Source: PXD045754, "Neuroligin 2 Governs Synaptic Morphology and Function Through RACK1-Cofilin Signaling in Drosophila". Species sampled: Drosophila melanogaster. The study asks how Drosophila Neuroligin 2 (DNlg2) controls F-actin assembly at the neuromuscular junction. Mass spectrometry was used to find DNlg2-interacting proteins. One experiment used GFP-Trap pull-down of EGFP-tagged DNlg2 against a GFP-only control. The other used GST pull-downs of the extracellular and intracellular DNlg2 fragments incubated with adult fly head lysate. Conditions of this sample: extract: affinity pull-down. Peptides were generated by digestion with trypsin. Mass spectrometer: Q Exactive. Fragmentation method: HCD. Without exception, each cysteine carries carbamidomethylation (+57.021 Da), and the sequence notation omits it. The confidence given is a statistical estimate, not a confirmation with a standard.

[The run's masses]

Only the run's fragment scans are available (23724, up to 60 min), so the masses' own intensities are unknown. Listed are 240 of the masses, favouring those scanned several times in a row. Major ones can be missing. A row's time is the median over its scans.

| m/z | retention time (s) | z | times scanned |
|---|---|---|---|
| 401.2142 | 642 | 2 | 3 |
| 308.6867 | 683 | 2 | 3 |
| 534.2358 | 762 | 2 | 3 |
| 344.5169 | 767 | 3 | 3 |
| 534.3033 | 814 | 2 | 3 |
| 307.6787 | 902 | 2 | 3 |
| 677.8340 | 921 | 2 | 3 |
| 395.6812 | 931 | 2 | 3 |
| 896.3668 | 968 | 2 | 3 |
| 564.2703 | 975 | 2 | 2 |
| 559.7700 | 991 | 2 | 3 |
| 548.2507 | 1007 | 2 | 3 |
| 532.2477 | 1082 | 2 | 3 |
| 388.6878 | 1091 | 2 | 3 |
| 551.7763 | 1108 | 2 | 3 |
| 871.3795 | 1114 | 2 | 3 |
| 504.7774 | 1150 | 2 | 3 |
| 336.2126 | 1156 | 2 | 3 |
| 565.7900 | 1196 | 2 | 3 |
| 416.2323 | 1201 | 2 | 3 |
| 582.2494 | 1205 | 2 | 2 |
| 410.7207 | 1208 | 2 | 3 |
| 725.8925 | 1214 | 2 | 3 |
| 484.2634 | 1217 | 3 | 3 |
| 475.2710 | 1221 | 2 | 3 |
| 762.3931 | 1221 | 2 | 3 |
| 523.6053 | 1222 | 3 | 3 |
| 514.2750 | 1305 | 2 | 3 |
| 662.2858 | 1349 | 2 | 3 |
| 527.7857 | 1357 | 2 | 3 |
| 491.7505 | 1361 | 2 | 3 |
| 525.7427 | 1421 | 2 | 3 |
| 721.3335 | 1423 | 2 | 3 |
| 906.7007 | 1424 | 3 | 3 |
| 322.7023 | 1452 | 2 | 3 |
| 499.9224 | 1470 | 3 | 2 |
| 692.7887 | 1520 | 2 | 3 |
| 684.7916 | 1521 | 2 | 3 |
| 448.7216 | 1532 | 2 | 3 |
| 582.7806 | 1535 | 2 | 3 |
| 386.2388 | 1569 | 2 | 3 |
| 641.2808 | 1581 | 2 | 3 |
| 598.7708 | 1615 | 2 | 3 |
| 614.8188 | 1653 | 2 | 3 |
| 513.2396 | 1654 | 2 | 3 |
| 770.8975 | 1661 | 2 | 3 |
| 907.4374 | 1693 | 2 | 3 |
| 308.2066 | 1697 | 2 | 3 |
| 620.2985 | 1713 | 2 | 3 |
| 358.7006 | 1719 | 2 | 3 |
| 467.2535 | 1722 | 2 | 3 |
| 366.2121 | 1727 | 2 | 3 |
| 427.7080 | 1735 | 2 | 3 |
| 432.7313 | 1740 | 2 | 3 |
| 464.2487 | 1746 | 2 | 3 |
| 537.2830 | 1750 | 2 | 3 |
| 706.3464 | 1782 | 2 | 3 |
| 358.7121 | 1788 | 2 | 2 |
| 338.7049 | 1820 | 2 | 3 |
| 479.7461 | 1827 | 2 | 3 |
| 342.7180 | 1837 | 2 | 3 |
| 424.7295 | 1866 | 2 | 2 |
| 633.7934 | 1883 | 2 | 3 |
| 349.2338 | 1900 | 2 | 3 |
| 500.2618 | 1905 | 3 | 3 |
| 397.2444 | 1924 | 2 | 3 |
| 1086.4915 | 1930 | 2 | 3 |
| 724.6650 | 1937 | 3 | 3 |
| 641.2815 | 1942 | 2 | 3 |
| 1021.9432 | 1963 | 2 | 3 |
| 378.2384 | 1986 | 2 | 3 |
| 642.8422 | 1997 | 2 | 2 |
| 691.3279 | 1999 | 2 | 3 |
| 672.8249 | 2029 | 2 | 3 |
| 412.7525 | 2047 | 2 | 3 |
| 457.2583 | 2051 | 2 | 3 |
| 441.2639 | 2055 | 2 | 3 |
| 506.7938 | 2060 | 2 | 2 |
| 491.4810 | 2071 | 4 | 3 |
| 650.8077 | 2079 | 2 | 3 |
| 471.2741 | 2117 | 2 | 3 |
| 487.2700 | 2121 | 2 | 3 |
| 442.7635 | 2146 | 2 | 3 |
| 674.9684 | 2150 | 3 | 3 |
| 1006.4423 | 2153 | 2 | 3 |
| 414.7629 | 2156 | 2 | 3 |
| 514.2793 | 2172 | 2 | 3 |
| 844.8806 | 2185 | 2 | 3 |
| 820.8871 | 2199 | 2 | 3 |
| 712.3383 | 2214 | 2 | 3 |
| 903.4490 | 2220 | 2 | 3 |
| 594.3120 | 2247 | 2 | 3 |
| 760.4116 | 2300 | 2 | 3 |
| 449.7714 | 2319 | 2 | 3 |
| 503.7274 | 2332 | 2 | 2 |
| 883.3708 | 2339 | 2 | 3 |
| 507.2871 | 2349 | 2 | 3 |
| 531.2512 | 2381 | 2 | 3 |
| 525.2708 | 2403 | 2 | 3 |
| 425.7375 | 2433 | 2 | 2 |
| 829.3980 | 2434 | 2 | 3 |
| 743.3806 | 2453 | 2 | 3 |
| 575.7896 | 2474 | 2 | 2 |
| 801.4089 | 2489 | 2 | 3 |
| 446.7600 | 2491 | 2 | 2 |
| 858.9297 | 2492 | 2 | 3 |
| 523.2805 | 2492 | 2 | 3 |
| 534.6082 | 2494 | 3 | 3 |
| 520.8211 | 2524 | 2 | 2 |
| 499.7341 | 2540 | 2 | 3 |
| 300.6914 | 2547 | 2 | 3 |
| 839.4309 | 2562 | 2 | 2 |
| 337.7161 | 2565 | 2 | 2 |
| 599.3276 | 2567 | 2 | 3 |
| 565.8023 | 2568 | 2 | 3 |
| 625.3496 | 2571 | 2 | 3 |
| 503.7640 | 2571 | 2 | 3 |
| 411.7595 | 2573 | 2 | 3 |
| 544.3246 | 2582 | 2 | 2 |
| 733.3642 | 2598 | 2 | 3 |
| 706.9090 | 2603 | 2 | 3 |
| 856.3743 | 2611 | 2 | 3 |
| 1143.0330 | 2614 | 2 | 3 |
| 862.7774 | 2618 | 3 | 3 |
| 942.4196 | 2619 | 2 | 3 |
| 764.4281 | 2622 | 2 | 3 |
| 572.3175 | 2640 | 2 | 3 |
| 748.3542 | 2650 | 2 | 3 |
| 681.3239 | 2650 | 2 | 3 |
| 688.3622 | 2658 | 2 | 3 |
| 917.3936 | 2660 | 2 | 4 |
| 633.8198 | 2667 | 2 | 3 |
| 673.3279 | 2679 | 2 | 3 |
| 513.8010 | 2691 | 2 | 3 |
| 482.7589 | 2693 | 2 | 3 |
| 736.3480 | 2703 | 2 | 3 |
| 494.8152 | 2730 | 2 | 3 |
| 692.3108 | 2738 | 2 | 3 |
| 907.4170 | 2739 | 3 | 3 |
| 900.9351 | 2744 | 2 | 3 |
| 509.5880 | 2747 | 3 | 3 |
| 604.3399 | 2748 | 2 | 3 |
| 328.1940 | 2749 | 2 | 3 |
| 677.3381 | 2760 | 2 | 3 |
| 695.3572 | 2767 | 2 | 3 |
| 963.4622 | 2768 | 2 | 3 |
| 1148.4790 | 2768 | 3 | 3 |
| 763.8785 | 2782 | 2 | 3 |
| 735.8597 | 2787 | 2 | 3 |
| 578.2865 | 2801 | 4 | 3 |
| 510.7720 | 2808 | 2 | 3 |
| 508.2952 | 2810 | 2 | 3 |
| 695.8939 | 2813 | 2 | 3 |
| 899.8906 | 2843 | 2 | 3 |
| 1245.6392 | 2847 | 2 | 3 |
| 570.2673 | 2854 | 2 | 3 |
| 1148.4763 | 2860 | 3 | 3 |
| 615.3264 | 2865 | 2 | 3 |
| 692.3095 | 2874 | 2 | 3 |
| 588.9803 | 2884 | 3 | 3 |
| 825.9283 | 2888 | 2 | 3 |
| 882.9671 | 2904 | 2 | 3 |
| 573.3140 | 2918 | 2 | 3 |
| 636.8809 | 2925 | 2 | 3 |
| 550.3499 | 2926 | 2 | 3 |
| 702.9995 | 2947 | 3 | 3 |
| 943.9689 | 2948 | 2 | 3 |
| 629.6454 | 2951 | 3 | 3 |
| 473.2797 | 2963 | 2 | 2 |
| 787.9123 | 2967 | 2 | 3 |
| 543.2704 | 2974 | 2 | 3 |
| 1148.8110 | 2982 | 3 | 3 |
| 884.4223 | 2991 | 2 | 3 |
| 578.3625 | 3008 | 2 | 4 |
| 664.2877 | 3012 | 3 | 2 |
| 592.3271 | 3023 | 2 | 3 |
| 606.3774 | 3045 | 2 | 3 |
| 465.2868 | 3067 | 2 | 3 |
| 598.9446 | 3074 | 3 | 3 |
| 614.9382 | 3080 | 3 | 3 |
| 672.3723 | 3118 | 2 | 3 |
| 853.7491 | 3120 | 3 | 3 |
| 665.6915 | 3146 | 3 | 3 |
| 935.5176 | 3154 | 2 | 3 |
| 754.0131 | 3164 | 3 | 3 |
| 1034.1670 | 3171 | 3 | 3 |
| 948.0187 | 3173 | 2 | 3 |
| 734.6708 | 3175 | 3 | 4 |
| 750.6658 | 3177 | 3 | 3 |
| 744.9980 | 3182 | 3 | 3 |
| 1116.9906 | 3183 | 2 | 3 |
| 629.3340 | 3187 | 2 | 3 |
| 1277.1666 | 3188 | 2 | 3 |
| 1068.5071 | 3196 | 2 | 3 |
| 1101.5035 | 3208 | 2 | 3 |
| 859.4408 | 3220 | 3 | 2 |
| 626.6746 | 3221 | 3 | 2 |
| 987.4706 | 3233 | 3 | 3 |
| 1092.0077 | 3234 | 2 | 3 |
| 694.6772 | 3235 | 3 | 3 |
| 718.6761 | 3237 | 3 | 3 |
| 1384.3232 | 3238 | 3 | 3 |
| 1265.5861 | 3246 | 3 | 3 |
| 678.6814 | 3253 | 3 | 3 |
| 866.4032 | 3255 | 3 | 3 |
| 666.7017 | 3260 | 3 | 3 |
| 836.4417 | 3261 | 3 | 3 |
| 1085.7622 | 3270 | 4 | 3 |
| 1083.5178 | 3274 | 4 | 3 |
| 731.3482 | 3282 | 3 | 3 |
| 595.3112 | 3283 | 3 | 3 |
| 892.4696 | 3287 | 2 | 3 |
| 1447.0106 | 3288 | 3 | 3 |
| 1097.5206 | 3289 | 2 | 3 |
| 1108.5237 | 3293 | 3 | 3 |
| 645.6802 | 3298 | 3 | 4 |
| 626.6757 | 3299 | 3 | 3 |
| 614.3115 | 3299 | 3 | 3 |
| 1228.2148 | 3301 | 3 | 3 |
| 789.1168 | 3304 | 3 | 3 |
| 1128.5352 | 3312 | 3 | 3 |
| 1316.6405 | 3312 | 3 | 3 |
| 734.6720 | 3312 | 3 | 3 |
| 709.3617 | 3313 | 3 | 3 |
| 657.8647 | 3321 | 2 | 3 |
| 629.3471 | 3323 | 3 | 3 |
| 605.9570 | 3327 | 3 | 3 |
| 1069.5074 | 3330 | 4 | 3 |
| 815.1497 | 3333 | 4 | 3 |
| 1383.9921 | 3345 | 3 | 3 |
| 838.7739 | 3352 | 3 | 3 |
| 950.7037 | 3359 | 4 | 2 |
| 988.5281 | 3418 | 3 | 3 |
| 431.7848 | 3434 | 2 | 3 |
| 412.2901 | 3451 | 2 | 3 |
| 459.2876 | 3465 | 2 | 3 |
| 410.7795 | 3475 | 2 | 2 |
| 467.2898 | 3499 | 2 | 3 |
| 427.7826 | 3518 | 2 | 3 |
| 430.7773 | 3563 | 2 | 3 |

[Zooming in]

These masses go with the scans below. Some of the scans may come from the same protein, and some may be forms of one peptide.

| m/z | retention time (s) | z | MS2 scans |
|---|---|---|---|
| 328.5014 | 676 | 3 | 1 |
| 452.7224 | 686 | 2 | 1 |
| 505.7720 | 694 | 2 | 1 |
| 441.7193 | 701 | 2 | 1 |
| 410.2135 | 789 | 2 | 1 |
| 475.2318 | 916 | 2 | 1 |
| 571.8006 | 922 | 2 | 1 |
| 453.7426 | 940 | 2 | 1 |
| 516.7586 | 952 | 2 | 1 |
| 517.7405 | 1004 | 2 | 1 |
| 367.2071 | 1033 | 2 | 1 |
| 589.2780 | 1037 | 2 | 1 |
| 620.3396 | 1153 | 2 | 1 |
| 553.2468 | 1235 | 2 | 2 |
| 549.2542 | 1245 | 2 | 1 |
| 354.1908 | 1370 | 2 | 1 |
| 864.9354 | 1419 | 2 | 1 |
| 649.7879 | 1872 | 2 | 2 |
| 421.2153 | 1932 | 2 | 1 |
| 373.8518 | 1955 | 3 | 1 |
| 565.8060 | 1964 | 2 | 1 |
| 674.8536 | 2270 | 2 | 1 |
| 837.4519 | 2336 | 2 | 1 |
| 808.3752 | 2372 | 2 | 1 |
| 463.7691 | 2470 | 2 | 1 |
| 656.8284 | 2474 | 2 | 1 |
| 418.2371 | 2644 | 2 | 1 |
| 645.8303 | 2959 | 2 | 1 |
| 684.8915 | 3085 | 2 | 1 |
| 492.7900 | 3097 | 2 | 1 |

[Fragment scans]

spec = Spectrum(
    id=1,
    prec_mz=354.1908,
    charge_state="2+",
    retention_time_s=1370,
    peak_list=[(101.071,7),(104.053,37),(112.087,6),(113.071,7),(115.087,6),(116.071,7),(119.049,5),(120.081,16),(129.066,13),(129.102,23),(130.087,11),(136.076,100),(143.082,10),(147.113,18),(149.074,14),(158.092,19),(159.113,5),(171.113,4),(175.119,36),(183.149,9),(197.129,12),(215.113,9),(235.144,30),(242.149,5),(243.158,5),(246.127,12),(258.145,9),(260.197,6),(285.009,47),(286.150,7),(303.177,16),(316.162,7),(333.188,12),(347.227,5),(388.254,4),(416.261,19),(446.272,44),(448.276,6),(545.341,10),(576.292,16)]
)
Possible identities:
#1 AGMTSLK: near certain, 99%
Source protein: Chaperonin containing TCP1 subunit 6 (CCT6, Q9VXQ5)
Fragment assignments:
mz,ion
101.071,a2
104.053,imm(M)
129.066,b2
129.102,y1-H2O
130.087,y1-NH3
147.113,y1
260.197,y2
347.227,y3
448.276,y4

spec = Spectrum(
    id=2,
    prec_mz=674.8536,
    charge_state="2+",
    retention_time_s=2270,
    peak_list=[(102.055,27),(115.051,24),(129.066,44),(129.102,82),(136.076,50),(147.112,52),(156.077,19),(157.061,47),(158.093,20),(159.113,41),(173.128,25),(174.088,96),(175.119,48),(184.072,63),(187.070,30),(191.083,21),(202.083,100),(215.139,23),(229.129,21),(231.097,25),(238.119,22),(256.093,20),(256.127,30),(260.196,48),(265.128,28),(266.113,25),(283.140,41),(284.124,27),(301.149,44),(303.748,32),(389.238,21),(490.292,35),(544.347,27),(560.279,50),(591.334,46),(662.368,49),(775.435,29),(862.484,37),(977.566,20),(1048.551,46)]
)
Possible identities:
#1 NSVGESIATTELK: near certain, 99%
Source protein: Titin (sls, Q9I7U4)
Fragment assignments:
mz,ion
102.055,imm(E)
129.102,y1-H2O
147.112,y1
174.088,a2
184.072,b2-H2O
187.070,int GE
202.083,b2
231.097,int TE
260.196,y2
283.140,b3-H2O
284.124,b3-NH3
301.149,b3
389.238,y3
490.292,y4
591.334,y5
662.368,y6
862.484,y8
1048.551,y10

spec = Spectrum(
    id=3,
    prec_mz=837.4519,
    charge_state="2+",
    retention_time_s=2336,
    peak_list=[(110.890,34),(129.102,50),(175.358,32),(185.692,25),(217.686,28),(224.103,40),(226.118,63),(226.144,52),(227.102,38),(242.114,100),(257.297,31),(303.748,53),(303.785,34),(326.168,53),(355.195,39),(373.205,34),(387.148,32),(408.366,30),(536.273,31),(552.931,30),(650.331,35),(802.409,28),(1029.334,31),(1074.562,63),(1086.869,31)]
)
Possible identities: unknown

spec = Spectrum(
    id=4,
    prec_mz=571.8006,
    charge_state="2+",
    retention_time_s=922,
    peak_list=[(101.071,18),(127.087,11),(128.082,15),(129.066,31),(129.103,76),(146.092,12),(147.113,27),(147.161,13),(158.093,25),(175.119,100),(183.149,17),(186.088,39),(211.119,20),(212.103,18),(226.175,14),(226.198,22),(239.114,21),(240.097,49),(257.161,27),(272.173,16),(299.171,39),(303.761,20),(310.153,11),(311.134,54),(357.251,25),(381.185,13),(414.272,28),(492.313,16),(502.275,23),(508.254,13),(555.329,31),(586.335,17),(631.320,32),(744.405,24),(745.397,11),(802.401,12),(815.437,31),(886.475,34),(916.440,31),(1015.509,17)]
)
Possible identities:
#1 QQAAIEQAQR: near certain, 99%
Source protein: a variant or close relative of Titin (sls, Q9I7U4)
Fragment assignments:
mz,ion
101.071,a1
158.093,y1-NH3
175.119,y1
239.114,b2-H2O
240.097,b2-NH3
310.153,b3-H2O
311.134,b3-NH3
381.185,b4-H2O
502.275,y4
631.320,y5
744.405,y6
815.437,y7
886.475,y8

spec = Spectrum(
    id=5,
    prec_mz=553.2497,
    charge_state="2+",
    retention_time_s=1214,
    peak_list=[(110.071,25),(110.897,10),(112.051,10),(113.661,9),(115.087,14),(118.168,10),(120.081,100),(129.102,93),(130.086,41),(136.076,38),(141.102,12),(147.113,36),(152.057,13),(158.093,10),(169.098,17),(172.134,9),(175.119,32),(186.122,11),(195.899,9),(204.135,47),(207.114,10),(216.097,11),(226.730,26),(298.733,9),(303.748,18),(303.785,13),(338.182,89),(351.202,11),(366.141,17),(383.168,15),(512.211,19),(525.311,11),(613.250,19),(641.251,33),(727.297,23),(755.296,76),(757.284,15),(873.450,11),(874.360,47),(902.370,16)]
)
Possible identities:
#1 [Gln->pyro-Glu]-QDREENFGK: near certain, 99%
Source protein: IP15869p (Q29QY8)
Fragment assignments:
mz,ion
120.081,imm(F)
129.102,y1-H2O
130.086,y1-NH3
147.113,y1
186.122,y2-H2O
204.135,y2
351.202,y3
366.141,b3-NH3
383.168,b3
512.211,b4
641.251,b5
727.297,a6
755.296,b6
902.370,b7

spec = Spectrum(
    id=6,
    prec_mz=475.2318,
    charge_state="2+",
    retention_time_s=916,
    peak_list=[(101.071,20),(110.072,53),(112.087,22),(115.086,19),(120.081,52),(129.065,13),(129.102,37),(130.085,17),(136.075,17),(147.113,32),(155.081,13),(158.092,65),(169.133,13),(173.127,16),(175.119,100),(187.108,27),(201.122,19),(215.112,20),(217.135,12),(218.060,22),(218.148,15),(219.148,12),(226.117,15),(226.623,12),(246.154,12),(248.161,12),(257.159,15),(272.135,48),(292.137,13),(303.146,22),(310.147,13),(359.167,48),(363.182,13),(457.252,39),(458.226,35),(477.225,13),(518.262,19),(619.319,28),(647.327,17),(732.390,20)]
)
Possible identities:
#1 GCLTSANAR: near certain, 98%
Source protein: LP18071p (CG15347-RB, F0JAP7)
Fragment assignments:
mz,ion
112.087,imm(R-NH3)
158.092,y1-NH3
175.119,y1
218.060,b2
246.154,y2
303.146,a3
518.262,y5
619.319,y6
732.390,y7

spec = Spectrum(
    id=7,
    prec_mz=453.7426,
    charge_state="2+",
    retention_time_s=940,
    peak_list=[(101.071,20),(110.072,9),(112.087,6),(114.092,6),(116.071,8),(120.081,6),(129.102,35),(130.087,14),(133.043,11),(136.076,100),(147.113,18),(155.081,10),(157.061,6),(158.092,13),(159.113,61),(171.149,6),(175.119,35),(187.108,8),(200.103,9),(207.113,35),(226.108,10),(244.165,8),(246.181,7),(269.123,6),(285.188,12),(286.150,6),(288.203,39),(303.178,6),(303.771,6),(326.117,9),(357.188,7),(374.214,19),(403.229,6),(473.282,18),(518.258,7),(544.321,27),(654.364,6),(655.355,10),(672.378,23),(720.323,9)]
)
Possible identities:
#1 AYQAVAQR: near certain, 99%
Source protein: Calcium-dependent secretion activator (Cadps, Q9NHE5)
Fragment assignments:
mz,ion
101.071,imm(Q)
112.087,imm(R-NH3)
136.076,imm(Y)
158.092,y1-NH3
175.119,y1
200.103,int QA
207.113,a2
286.150,y2-NH3
303.178,y2
357.188,y3-NH3
374.214,y3
473.282,y4
544.321,y5
655.355,y6-NH3
672.378,y6

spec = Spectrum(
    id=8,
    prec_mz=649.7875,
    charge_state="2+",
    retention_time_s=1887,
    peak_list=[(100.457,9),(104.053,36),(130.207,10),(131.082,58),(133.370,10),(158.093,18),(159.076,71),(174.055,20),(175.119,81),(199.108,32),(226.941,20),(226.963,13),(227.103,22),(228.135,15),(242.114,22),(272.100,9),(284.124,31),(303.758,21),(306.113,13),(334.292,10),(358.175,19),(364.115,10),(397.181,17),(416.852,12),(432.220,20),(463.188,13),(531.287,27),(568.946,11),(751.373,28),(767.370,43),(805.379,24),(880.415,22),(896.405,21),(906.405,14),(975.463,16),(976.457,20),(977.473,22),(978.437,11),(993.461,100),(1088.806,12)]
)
Possible identities: none found

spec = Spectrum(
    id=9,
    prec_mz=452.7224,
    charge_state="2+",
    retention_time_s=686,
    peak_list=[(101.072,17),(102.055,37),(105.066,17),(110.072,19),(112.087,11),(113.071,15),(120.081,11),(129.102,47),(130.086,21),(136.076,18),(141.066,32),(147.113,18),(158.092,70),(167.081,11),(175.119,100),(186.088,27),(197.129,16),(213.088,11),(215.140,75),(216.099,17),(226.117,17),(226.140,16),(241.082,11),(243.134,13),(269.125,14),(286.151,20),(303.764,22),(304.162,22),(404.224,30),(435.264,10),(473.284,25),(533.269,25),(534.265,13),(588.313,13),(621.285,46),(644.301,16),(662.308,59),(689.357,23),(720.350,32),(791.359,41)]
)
Possible identities:
#1 LEEETQR: near certain, 98%
Source protein: Cullin homolog 1 (Cul1, Q24311)
Fragment assignments:
mz,ion
101.072,imm(Q)
102.055,imm(E)
112.087,imm(R-NH3)
158.092,y1-NH3
175.119,y1
215.140,a2
243.134,b2
286.151,y2-NH3
404.224,y3
533.269,y4
644.301,y5-H2O
662.308,y5
791.359,y6

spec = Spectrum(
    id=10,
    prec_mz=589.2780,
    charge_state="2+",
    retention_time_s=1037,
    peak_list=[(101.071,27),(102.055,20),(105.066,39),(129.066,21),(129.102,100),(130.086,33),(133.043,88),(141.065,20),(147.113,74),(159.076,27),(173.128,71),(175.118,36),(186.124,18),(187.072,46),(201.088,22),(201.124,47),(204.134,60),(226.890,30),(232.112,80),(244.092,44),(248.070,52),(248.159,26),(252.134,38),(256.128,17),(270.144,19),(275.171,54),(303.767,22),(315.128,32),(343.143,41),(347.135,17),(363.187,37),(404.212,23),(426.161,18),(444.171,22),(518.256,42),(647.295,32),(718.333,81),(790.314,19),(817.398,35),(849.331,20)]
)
Possible identities:
#1 ISCVAENEAGK: near certain, 99%
Source protein: a variant or close relative of Titin (sls, Q9I7U4)
Fragment assignments:
mz,ion
102.055,imm(E)
129.102,y1-H2O
130.086,y1-NH3
133.043,imm(C(cam))
147.113,y1
173.128,a2
186.124,y2-H2O
201.124,b2
204.134,y2
275.171,y3
315.128,int AEN
343.143,b3-H2O
347.135,int SCV
404.212,y4
444.171,int AENE
518.256,y5
647.295,y6
718.333,y7
817.398,y8

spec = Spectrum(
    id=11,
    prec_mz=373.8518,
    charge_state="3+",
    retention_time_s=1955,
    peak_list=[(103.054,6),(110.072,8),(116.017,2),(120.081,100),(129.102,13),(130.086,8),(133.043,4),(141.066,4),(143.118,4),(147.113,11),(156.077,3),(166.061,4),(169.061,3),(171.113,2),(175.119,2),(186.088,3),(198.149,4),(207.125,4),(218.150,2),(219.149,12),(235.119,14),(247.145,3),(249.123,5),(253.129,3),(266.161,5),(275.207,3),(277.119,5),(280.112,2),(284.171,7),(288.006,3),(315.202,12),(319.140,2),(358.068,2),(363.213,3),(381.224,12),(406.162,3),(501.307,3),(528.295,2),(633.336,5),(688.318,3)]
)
Possible identities:
#1 FVANCFPHK: near certain, 99%
Source protein: Inorganic pyrophosphatase (Nurf-38, O77460)
Fragment assignments:
mz,ion
110.072,imm(H)
120.081,imm(F)
129.102,y1-H2O
130.086,y1-NH3
133.043,imm(C(cam))
143.118,int VA-CO
147.113,y1
171.113,int VA
186.088,int AN
207.125,int PH-CO
219.149,a2
235.119,int PH
247.145,b2
266.161,y2-H2O
284.171,y2
363.213,y3-H2O
381.224,y3
528.295,y4
688.318,y5

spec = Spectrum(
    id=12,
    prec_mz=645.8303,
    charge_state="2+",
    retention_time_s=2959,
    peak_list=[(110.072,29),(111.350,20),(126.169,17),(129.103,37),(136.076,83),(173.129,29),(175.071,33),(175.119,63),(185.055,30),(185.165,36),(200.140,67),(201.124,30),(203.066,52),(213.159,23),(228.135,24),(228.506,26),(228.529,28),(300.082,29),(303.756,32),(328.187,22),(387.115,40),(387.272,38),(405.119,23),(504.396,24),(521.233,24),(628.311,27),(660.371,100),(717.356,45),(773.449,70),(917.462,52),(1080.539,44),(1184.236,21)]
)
Possible identities:
#1 DSDSLLGTDIVR: near certain, 99%
Source protein: LD30995p (Dmel\CG10098, Q9VI64)
Fragment assignments:
mz,ion
175.071,a2
175.119,y1
185.055,b2-H2O
203.066,b2
300.082,b3-H2O
328.187,int DIV
387.115,b4-H2O
387.272,y3
405.119,b4
660.371,y6
773.449,y7

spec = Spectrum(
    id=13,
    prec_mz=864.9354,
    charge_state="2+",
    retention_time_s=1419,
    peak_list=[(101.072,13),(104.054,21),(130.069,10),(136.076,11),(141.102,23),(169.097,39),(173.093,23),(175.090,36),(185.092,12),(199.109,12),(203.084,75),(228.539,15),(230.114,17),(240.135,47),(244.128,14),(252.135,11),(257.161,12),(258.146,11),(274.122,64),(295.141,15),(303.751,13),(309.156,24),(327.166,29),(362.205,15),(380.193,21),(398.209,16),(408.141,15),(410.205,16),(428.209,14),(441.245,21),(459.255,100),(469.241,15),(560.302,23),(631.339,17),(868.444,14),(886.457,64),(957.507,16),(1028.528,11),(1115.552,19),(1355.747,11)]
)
Possible identities:
#1 MAATPAASAAPSAATPSQK: near certain, 99%
Source protein: RE43130p (Dmel\CG8630, Q9VFX5)
Fragment assignments:
mz,ion
101.072,imm(Q)
104.054,imm(M)
141.102,int PA-CO
169.097,int PA
173.093,int AT
175.090,a2
185.092,int PS
199.109,int TP
203.084,b2
230.114,int AAS
240.135,int PAA
244.128,int AAT
257.161,y2-H2O
258.146,y2-NH3
274.122,b3
327.166,int PAAS
362.205,y3
428.209,int PSAAT
441.245,y4-H2O
459.255,y4
469.241,int PAASAA
560.302,y5
631.339,y6
868.444,y9-H2O
886.457,y9
957.507,y10
1028.528,y11
1115.552,y12

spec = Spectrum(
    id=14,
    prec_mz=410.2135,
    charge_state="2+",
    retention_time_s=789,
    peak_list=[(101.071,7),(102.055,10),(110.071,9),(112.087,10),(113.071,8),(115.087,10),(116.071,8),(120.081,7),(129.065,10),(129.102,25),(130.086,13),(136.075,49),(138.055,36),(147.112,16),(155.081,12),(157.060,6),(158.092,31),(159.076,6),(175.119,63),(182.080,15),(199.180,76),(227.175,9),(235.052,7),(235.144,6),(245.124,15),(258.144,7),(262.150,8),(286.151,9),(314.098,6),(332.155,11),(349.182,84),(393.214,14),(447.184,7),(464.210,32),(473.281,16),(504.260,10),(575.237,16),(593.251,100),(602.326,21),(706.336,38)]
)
Possible identities:
#1 IIEDSSR: near certain, 99%
Source protein: Titin (sls, Q9I7U4)
Fragment assignments:
mz,ion
102.055,imm(E)
112.087,imm(R-NH3)
158.092,y1-NH3
175.119,y1
199.180,a2
227.175,b2
245.124,y2-NH3
262.150,y2
332.155,y3-NH3
349.182,y3
447.184,y4-NH3
464.210,y4
575.237,y5-H2O
593.251,y5
706.336,y6

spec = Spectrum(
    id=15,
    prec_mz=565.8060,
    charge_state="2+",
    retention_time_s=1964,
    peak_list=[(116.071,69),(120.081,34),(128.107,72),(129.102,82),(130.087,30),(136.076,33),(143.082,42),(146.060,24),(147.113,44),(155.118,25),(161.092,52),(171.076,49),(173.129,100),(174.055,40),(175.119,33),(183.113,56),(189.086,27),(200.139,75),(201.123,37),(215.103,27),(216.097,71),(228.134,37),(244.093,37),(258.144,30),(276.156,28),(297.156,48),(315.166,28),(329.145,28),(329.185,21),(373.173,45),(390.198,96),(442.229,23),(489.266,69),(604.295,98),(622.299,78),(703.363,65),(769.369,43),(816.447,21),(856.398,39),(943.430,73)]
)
Possible identities:
#1 VTNLVDVNEK: near certain, 99%
Source protein: Eukaryotic translation initiation factor 3 subunit C (eIF3c, A1ZAX1)
Fragment assignments:
mz,ion
129.102,y1-H2O
130.087,y1-NH3
147.113,y1
173.129,a2
183.113,b2-H2O
200.139,int NL-CO
201.123,b2
215.103,int VD
216.097,int TN
228.134,int NL
244.093,int NE
258.144,y2-H2O
276.156,y2
297.156,b3-H2O
315.166,b3
329.145,int DVN
329.185,int TNL
373.173,y3-NH3
390.198,y3
442.229,int NLVD
489.266,y4
604.295,y5
703.363,y6
816.447,y7
Probably co-isolated: STSSFSCLSR, 2+, precursor 566.26. Ions: y1 175.119, b2 189.086, y5 622.299, y6 769.369, y7 856.398, y8 943.430

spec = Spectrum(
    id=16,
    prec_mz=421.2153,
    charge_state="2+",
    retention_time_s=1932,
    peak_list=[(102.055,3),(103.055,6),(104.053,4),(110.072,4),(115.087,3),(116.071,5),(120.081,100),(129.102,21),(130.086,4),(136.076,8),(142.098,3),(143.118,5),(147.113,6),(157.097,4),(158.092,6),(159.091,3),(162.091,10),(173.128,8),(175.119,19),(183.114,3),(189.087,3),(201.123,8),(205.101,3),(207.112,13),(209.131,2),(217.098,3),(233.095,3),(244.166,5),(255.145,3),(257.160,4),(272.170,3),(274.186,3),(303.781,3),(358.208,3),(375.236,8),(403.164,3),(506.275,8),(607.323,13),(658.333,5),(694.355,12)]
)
Possible identities:
#1 FSTMTVR: near certain, 99%
Source protein: Titin (sls, Q9I7U4)
Fragment assignments:
mz,ion
104.053,imm(M)
120.081,imm(F)
158.092,y1-NH3
173.128,int TV-CO
175.119,y1
183.114,int TV-H2O
189.087,int ST
201.123,int TV
205.101,int TM-CO
207.112,a2
217.098,b2-H2O
233.095,int TM
257.160,y2-NH3
274.186,y2
358.208,y3-NH3
375.236,y3
506.275,y4
607.323,y5
694.355,y6

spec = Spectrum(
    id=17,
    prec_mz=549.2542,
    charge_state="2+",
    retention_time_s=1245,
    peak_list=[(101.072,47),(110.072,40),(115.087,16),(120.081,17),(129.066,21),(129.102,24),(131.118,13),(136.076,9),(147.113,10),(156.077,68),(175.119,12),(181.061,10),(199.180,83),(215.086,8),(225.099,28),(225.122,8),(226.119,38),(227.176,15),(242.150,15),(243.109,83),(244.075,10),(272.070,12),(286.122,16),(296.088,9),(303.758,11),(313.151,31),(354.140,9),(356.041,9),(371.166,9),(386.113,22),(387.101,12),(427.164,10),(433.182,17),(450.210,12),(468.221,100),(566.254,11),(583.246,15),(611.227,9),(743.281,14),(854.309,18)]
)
Possible identities:
#1 LLQCDPQSH: near certain, 99%
Source protein: Neurocalcin homolog (Nca, P42325)
Fragment assignments:
mz,ion
101.072,imm(Q)
110.072,imm(H)
156.077,y1
199.180,a2
225.099,y2-H2O
226.119,int PQ
227.176,b2
242.150,int LQ
243.109,y2
313.151,int PQS
354.140,y3-NH3
371.166,y3
427.164,y7-H2O^2
450.210,y4-H2O
468.221,y4
583.246,y5
743.281,y6
854.309,y7-NH3

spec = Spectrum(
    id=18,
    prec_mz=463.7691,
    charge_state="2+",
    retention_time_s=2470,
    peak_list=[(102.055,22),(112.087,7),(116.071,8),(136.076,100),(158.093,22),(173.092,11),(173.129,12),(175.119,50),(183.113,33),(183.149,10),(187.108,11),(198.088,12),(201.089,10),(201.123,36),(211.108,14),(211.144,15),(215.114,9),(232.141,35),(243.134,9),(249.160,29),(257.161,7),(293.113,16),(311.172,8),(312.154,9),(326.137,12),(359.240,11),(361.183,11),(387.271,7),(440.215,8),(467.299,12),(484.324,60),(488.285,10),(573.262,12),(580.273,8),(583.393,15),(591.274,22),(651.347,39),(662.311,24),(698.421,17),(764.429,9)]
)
Possible identities:
#1 EVDVPLVR: near certain, 99%
Source protein: V-type proton ATPase subunit E (Vha26, P54611)
Fragment assignments:
mz,ion
102.055,a1
112.087,imm(R-NH3)
158.093,y1-NH3
175.119,y1
201.123,a2
211.108,b2-H2O
257.161,y2-NH3
312.154,int DVP
326.137,b3-H2O
387.271,y3
467.299,y4-NH3
484.324,y4
583.393,y5
698.421,y6
Probably co-isolated: YLYEIAR, 2+, precursor 464.25. Ions: y3 359.240, b3 440.215, y4 488.285, y5 651.347, y6 764.429

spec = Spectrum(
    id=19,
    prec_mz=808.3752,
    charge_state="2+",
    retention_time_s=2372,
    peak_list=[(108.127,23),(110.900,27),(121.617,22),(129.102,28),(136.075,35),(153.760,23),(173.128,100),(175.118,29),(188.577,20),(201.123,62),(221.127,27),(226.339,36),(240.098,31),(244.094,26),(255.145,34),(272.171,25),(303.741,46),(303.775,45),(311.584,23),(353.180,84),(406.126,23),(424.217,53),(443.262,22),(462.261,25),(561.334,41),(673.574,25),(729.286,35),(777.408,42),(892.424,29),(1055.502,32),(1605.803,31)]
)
Possible identities:
#1 SLADSSYDSEVSSIR: near certain, 99%
Source protein: Unc-112-related protein (Fit1, Q9VZI3)
Fragment assignments:
mz,ion
136.075,imm(Y)
173.128,a2
175.118,y1
201.123,b2
462.261,y4
561.334,y5
777.408,y7
1055.502,y9

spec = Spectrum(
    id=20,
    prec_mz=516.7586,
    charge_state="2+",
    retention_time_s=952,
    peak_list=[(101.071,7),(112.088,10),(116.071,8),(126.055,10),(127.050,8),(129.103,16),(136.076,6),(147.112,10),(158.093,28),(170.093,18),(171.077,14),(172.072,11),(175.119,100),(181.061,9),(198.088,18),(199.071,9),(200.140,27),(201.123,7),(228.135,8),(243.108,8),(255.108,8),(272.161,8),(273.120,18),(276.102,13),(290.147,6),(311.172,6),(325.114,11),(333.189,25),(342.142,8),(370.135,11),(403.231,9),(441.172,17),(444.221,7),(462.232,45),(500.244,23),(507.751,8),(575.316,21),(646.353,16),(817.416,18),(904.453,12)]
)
Possible identities:
#1 QSGNAIESAR: near certain, 99%
Source protein: BcDNA.GH02220 (OXA1L, Q9Y171)
Fragment assignments:
mz,ion
101.071,a1
112.088,imm(R-NH3)
158.093,y1-NH3
172.072,int GN
175.119,y1
198.088,b2-H2O
199.071,b2-NH3
243.108,int GNA
255.108,b3-H2O
273.120,b3
333.189,y3
370.135,b4-NH3
441.172,b5-NH3
444.221,y4-H2O
462.232,y4
507.751,parent-H2O^2
575.316,y5
646.353,y6
817.416,y8
904.453,y9

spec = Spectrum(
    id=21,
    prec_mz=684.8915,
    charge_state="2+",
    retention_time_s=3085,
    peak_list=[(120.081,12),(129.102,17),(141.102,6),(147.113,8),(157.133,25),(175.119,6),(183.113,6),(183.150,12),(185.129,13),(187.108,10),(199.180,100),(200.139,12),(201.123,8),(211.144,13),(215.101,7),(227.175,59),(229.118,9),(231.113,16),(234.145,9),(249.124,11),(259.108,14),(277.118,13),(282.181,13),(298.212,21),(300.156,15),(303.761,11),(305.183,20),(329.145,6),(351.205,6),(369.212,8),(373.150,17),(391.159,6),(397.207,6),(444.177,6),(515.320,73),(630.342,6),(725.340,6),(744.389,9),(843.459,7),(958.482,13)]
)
Possible identities:
#1 IIAIDVNDPLASK: near certain, 99%
Source protein: Inorganic pyrophosphatase (Nurf-38, O77460)
Fragment assignments:
mz,ion
129.102,y1-H2O
147.113,y1
157.133,int IA-CO
183.150,int PL-CO
185.129,int IA
187.108,int DV-CO
199.180,a2
201.123,int ID-CO
211.144,int PL
215.101,int DV
227.175,b2
229.118,int ID
234.145,y2
282.181,int PLA
298.212,b3
300.156,int AID
305.183,y3
329.145,int DVN
369.212,int PLAS
397.207,int DPLA
515.320,y5
630.342,y6
744.389,y7
843.459,y8
958.482,y9

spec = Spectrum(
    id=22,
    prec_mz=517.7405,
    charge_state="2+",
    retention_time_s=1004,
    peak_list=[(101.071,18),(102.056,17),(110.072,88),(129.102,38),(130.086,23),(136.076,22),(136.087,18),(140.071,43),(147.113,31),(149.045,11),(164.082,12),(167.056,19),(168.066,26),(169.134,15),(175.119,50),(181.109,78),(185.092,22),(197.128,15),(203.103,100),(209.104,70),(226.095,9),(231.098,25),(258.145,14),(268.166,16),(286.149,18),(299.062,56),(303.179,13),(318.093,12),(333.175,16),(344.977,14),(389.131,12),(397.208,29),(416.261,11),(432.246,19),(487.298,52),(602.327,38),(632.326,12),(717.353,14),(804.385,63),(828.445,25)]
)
Possible identities:
#1 TESDDALQR: near certain, 99%
Source protein: Transmembrane protein 70 homolog, mitochondrial (Tmem70, Q95SS8)
Fragment assignments:
mz,ion
101.071,imm(Q)
102.056,imm(E)
175.119,y1
203.103,a2
231.098,b2
286.149,y2-NH3
303.179,y2
318.093,int SDD
389.131,int SDDA
416.261,y3
487.298,y4
602.327,y5
717.353,y6
804.385,y7

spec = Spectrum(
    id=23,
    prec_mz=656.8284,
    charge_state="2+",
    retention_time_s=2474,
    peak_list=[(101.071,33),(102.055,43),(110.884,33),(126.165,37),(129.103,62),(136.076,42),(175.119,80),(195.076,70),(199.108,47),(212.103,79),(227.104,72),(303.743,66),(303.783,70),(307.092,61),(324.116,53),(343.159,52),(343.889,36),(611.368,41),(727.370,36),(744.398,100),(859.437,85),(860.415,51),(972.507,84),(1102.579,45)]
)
Possible identities:
#1 NPEIDNLVNER: very likely, 95%
Source protein: Isoform 5 of Sodium/potassium-transporting ATPase subunit alpha (Atpalpha, P13607-5)
Fragment assignments:
mz,ion
102.055,imm(E)
175.119,y1
195.076,b2-NH3
199.108,int PE-CO
212.103,b2
227.104,int PE
324.116,b3-NH3
343.159,int IDN
727.370,y6-NH3
744.398,y6
972.507,y8

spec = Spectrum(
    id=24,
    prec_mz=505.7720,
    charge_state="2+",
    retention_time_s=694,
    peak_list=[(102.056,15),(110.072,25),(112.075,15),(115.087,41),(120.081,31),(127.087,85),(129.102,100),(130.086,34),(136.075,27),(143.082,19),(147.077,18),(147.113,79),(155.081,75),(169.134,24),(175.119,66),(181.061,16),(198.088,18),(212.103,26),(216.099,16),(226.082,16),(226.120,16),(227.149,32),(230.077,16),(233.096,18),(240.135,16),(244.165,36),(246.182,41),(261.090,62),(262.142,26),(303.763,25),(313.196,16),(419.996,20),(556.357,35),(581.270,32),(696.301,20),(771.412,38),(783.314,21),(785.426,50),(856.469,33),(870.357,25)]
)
Possible identities:
#1 GPAGGDVGRPK: near certain, 99%
Source protein: FI06040p (CG11844-RB, B5RIY3)
Fragment assignments:
mz,ion
127.087,a2
129.102,y1-H2O
130.086,y1-NH3
147.113,y1
155.081,b2
226.120,b3
230.077,int GGD
244.165,y2
556.357,y5
785.426,y8
856.469,y9

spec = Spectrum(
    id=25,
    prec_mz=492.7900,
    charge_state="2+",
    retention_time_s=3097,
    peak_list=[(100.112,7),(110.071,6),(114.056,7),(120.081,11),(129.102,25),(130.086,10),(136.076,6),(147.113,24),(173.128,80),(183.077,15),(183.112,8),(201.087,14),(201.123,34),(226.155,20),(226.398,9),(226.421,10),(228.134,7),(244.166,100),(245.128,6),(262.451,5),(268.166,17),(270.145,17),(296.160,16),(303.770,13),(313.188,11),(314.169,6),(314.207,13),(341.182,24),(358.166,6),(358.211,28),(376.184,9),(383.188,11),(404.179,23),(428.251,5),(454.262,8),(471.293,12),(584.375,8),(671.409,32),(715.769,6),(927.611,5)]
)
Possible identities:
#1 [Acetyl]-ASISLLNPK: near certain, 99%
Source protein: Chaperonin containing TCP1 subunit 6 (CCT6, Q9VXQ5)
Fragment assignments:
mz,ion
114.056,b1
129.102,y1-H2O
130.086,y1-NH3
147.113,y1
173.128,int SI-CO
183.077,b2-H2O
183.112,int SI-H2O
201.087,b2
201.123,int SI
226.155,y2-H2O
228.134,int LN
244.166,y2
296.160,b3-H2O
314.169,b3
314.207,int ISL
341.182,y3-NH3
358.211,y3
428.251,int SLLN
454.262,y4-NH3
471.293,y4
584.375,y5
671.409,y6

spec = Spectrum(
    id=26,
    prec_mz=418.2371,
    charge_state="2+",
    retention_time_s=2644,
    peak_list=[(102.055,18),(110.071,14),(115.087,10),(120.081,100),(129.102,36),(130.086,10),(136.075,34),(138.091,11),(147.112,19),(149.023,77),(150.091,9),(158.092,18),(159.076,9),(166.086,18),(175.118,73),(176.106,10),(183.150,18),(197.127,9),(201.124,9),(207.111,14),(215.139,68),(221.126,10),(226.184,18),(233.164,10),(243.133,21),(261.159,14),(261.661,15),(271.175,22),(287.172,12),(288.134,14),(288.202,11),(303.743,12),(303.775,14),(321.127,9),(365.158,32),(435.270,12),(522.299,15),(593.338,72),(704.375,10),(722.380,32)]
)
Possible identities:
#1 LEASFLR: near certain, 99%
Source protein: LD30995p (Dmel\CG10098, Q9VI64)
Fragment assignments:
mz,ion
102.055,imm(E)
120.081,imm(F)
158.092,y1-NH3
159.076,int AS
175.118,y1
215.139,a2
233.164,int FL-CO
243.133,b2
261.159,int FL
271.175,y2-NH3
288.202,y2
435.270,y3
522.299,y4
593.338,y5
704.375,y6-H2O
722.380,y6

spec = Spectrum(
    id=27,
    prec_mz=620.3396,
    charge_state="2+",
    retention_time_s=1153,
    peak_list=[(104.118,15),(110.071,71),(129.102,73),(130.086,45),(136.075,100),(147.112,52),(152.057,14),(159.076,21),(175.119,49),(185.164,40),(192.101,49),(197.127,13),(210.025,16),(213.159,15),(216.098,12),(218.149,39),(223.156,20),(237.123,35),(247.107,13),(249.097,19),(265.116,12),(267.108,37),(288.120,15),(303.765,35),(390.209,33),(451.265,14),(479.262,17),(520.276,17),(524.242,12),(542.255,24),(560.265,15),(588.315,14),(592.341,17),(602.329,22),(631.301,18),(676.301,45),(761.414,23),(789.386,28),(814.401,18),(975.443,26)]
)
Possible identities:
#1 LVEHIQGSSAAK: near certain, 99%
Source protein: Integrin beta-PS (mys, P11584)
Fragment assignments:
mz,ion
110.071,imm(H)
129.102,y1-H2O
130.086,y1-NH3
147.112,y1
185.164,a2
213.159,b2
218.149,y2
451.265,a4
479.262,b4
520.276,y6
592.341,b5
631.301,y7-NH3
761.414,y8

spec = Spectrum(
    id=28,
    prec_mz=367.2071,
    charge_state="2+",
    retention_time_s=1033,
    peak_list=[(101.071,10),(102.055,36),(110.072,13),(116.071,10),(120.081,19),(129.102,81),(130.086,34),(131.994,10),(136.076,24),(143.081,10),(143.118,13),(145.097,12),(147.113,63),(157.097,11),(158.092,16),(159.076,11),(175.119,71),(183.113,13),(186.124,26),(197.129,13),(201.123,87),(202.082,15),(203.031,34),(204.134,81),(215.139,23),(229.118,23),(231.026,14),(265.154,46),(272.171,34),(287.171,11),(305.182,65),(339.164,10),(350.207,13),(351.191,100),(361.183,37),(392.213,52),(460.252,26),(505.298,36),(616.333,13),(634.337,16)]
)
Possible identities:
#1 VELSTGK: near certain, 99%
Source protein: Serine/arginine-rich splicing factor x16 (x16, Q9V3V0)
Fragment assignments:
mz,ion
102.055,imm(E)
129.102,y1-H2O
130.086,y1-NH3
147.113,y1
186.124,y2-H2O
201.123,a2
204.134,y2
229.118,b2
287.171,y3-H2O
305.182,y3
392.213,y4
505.298,y5
616.333,y6-H2O
634.337,y6

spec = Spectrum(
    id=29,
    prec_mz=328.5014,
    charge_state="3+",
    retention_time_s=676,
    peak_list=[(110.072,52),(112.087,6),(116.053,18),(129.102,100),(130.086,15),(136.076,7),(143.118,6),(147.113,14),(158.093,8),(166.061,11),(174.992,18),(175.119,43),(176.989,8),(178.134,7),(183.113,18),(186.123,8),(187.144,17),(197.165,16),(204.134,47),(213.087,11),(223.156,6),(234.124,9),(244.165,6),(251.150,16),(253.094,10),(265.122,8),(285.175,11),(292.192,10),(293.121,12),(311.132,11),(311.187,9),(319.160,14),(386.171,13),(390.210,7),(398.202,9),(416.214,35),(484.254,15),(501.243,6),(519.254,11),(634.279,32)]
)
Possible identities:
#1 VLHDETNR: near certain, 99%
Source protein: Probable cytochrome P450 4s3 (Cyp4s3, Q9VXY0)
Fragment assignments:
mz,ion
110.072,imm(H)
112.087,imm(R-NH3)
158.093,y1-NH3
175.119,y1
386.171,y6^2
390.210,y3
501.243,y4-H2O
519.254,y4
634.279,y5

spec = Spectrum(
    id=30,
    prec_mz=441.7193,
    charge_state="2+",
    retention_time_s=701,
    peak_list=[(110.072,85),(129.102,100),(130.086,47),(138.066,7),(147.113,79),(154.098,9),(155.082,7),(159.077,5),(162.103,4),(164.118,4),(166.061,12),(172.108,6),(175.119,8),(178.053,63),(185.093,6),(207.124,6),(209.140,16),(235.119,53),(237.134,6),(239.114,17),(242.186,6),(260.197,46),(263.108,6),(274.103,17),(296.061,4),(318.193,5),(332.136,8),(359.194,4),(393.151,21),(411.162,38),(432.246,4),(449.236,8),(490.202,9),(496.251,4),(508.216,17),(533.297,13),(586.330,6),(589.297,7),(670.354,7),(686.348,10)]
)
Possible identities:
#1 DPHTGDIK: near certain, 99%
Source protein: GEO11286p1 (CG7072, Q5U126)
Fragment assignments:
mz,ion
110.072,imm(H)
129.102,y1-H2O
130.086,y1-NH3
147.113,y1
159.077,int TG
185.093,a2
207.124,int PH-CO
235.119,int PH
239.114,int HT
242.186,y2-H2O
260.197,y2
274.103,int TGD
332.136,b3-H2O
411.162,int HTGD
432.246,y4
490.202,b5-H2O
508.216,b5
533.297,y5
670.354,y6

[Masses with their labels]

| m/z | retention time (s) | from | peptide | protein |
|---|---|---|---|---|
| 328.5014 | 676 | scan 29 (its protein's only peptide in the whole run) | VLHDETNR | Cyp4s3 (rests on one peptide) |
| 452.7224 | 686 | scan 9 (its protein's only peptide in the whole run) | LEEETQR | Cul1 (rests on one peptide) |
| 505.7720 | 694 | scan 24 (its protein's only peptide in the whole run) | GPAGGDVGRPK | FI06040p (B5RIY3) (rests on one peptide) |
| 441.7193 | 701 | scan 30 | DPHTGDIK | GEO11286p1 (Q5U126) |
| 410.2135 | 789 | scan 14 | IIEDSSR | sls |
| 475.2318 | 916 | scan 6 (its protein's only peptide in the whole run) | GCLTSANAR | LP18071p (F0JAP7) (rests on one peptide) |
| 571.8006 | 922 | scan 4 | QQAAIEQAQR | a variant or close relative of sls |
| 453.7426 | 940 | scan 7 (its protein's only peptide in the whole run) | AYQAVAQR | Cadps (rests on one peptide) |
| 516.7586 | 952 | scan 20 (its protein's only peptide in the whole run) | QSGNAIESAR | OXA1L (rests on one peptide) |
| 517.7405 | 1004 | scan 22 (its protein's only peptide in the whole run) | TESDDALQR | Tmem70 (rests on one peptide) |
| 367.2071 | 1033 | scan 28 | VELSTGK | x16 |
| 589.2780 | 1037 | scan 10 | ISCVAENEAGK | a variant or close relative of sls |
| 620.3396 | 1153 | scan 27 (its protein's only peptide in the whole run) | LVEHIQGSSAAK | mys (rests on one peptide) |
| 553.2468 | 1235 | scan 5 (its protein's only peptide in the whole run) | [Gln->pyro-Glu]-QDREENFGK | IP15869p (Q29QY8) (rests on one peptide) |
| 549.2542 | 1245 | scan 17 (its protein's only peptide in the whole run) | LLQCDPQSH | Nca (rests on one peptide) |
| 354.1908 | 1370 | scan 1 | AGMTSLK | CCT6 |
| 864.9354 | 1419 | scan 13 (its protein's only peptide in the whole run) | MAATPAASAAPSAATPSQK | RE43130p (Q9VFX5) (rests on one peptide) |
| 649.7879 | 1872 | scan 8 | unassigned | - |
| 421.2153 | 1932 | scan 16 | FSTMTVR | sls |
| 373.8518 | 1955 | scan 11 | FVANCFPHK | Nurf-38 |
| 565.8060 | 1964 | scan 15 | VTNLVDVNEK | eIF3c |
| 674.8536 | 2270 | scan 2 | NSVGESIATTELK | sls |
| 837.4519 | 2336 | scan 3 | unassigned | - |
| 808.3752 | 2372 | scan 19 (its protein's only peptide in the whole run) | SLADSSYDSEVSSIR | Fit1 (rests on one peptide) |
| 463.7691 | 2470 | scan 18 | EVDVPLVR | Vha26 |
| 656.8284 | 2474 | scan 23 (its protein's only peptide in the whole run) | NPEIDNLVNER | Atpalpha (rests on one peptide) |
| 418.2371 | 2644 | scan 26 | LEASFLR | LD30995p (Q9VI64) |
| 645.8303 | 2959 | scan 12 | DSDSLLGTDIVR | LD30995p (Q9VI64) |
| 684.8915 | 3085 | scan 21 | IIAIDVNDPLASK | Nurf-38 |
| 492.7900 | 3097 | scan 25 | [Acetyl]-ASISLLNPK | CCT6 |

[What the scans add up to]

- Scans 1 and 25: 2 peptides of Chaperonin containing TCP1 subunit 6 (CCT6, Q9VXQ5). These scans cover residues 2-10 and 526-532 of its 533 residues.
- Scans 2, 4, 10, 14 and 16: 5 peptides of Titin (sls, Q9I7U4) or of its close relatives.
- Scans 11 and 21: 2 peptides of Inorganic pyrophosphatase (Nurf-38, O77460). These scans cover residues 130-138 and 206-218 of its 338 residues.
- Scans 12 and 26: 2 peptides of LD30995p (Dmel\CG10098, Q9VI64). These scans cover residues 101-112 and 167-173 of its 353 residues.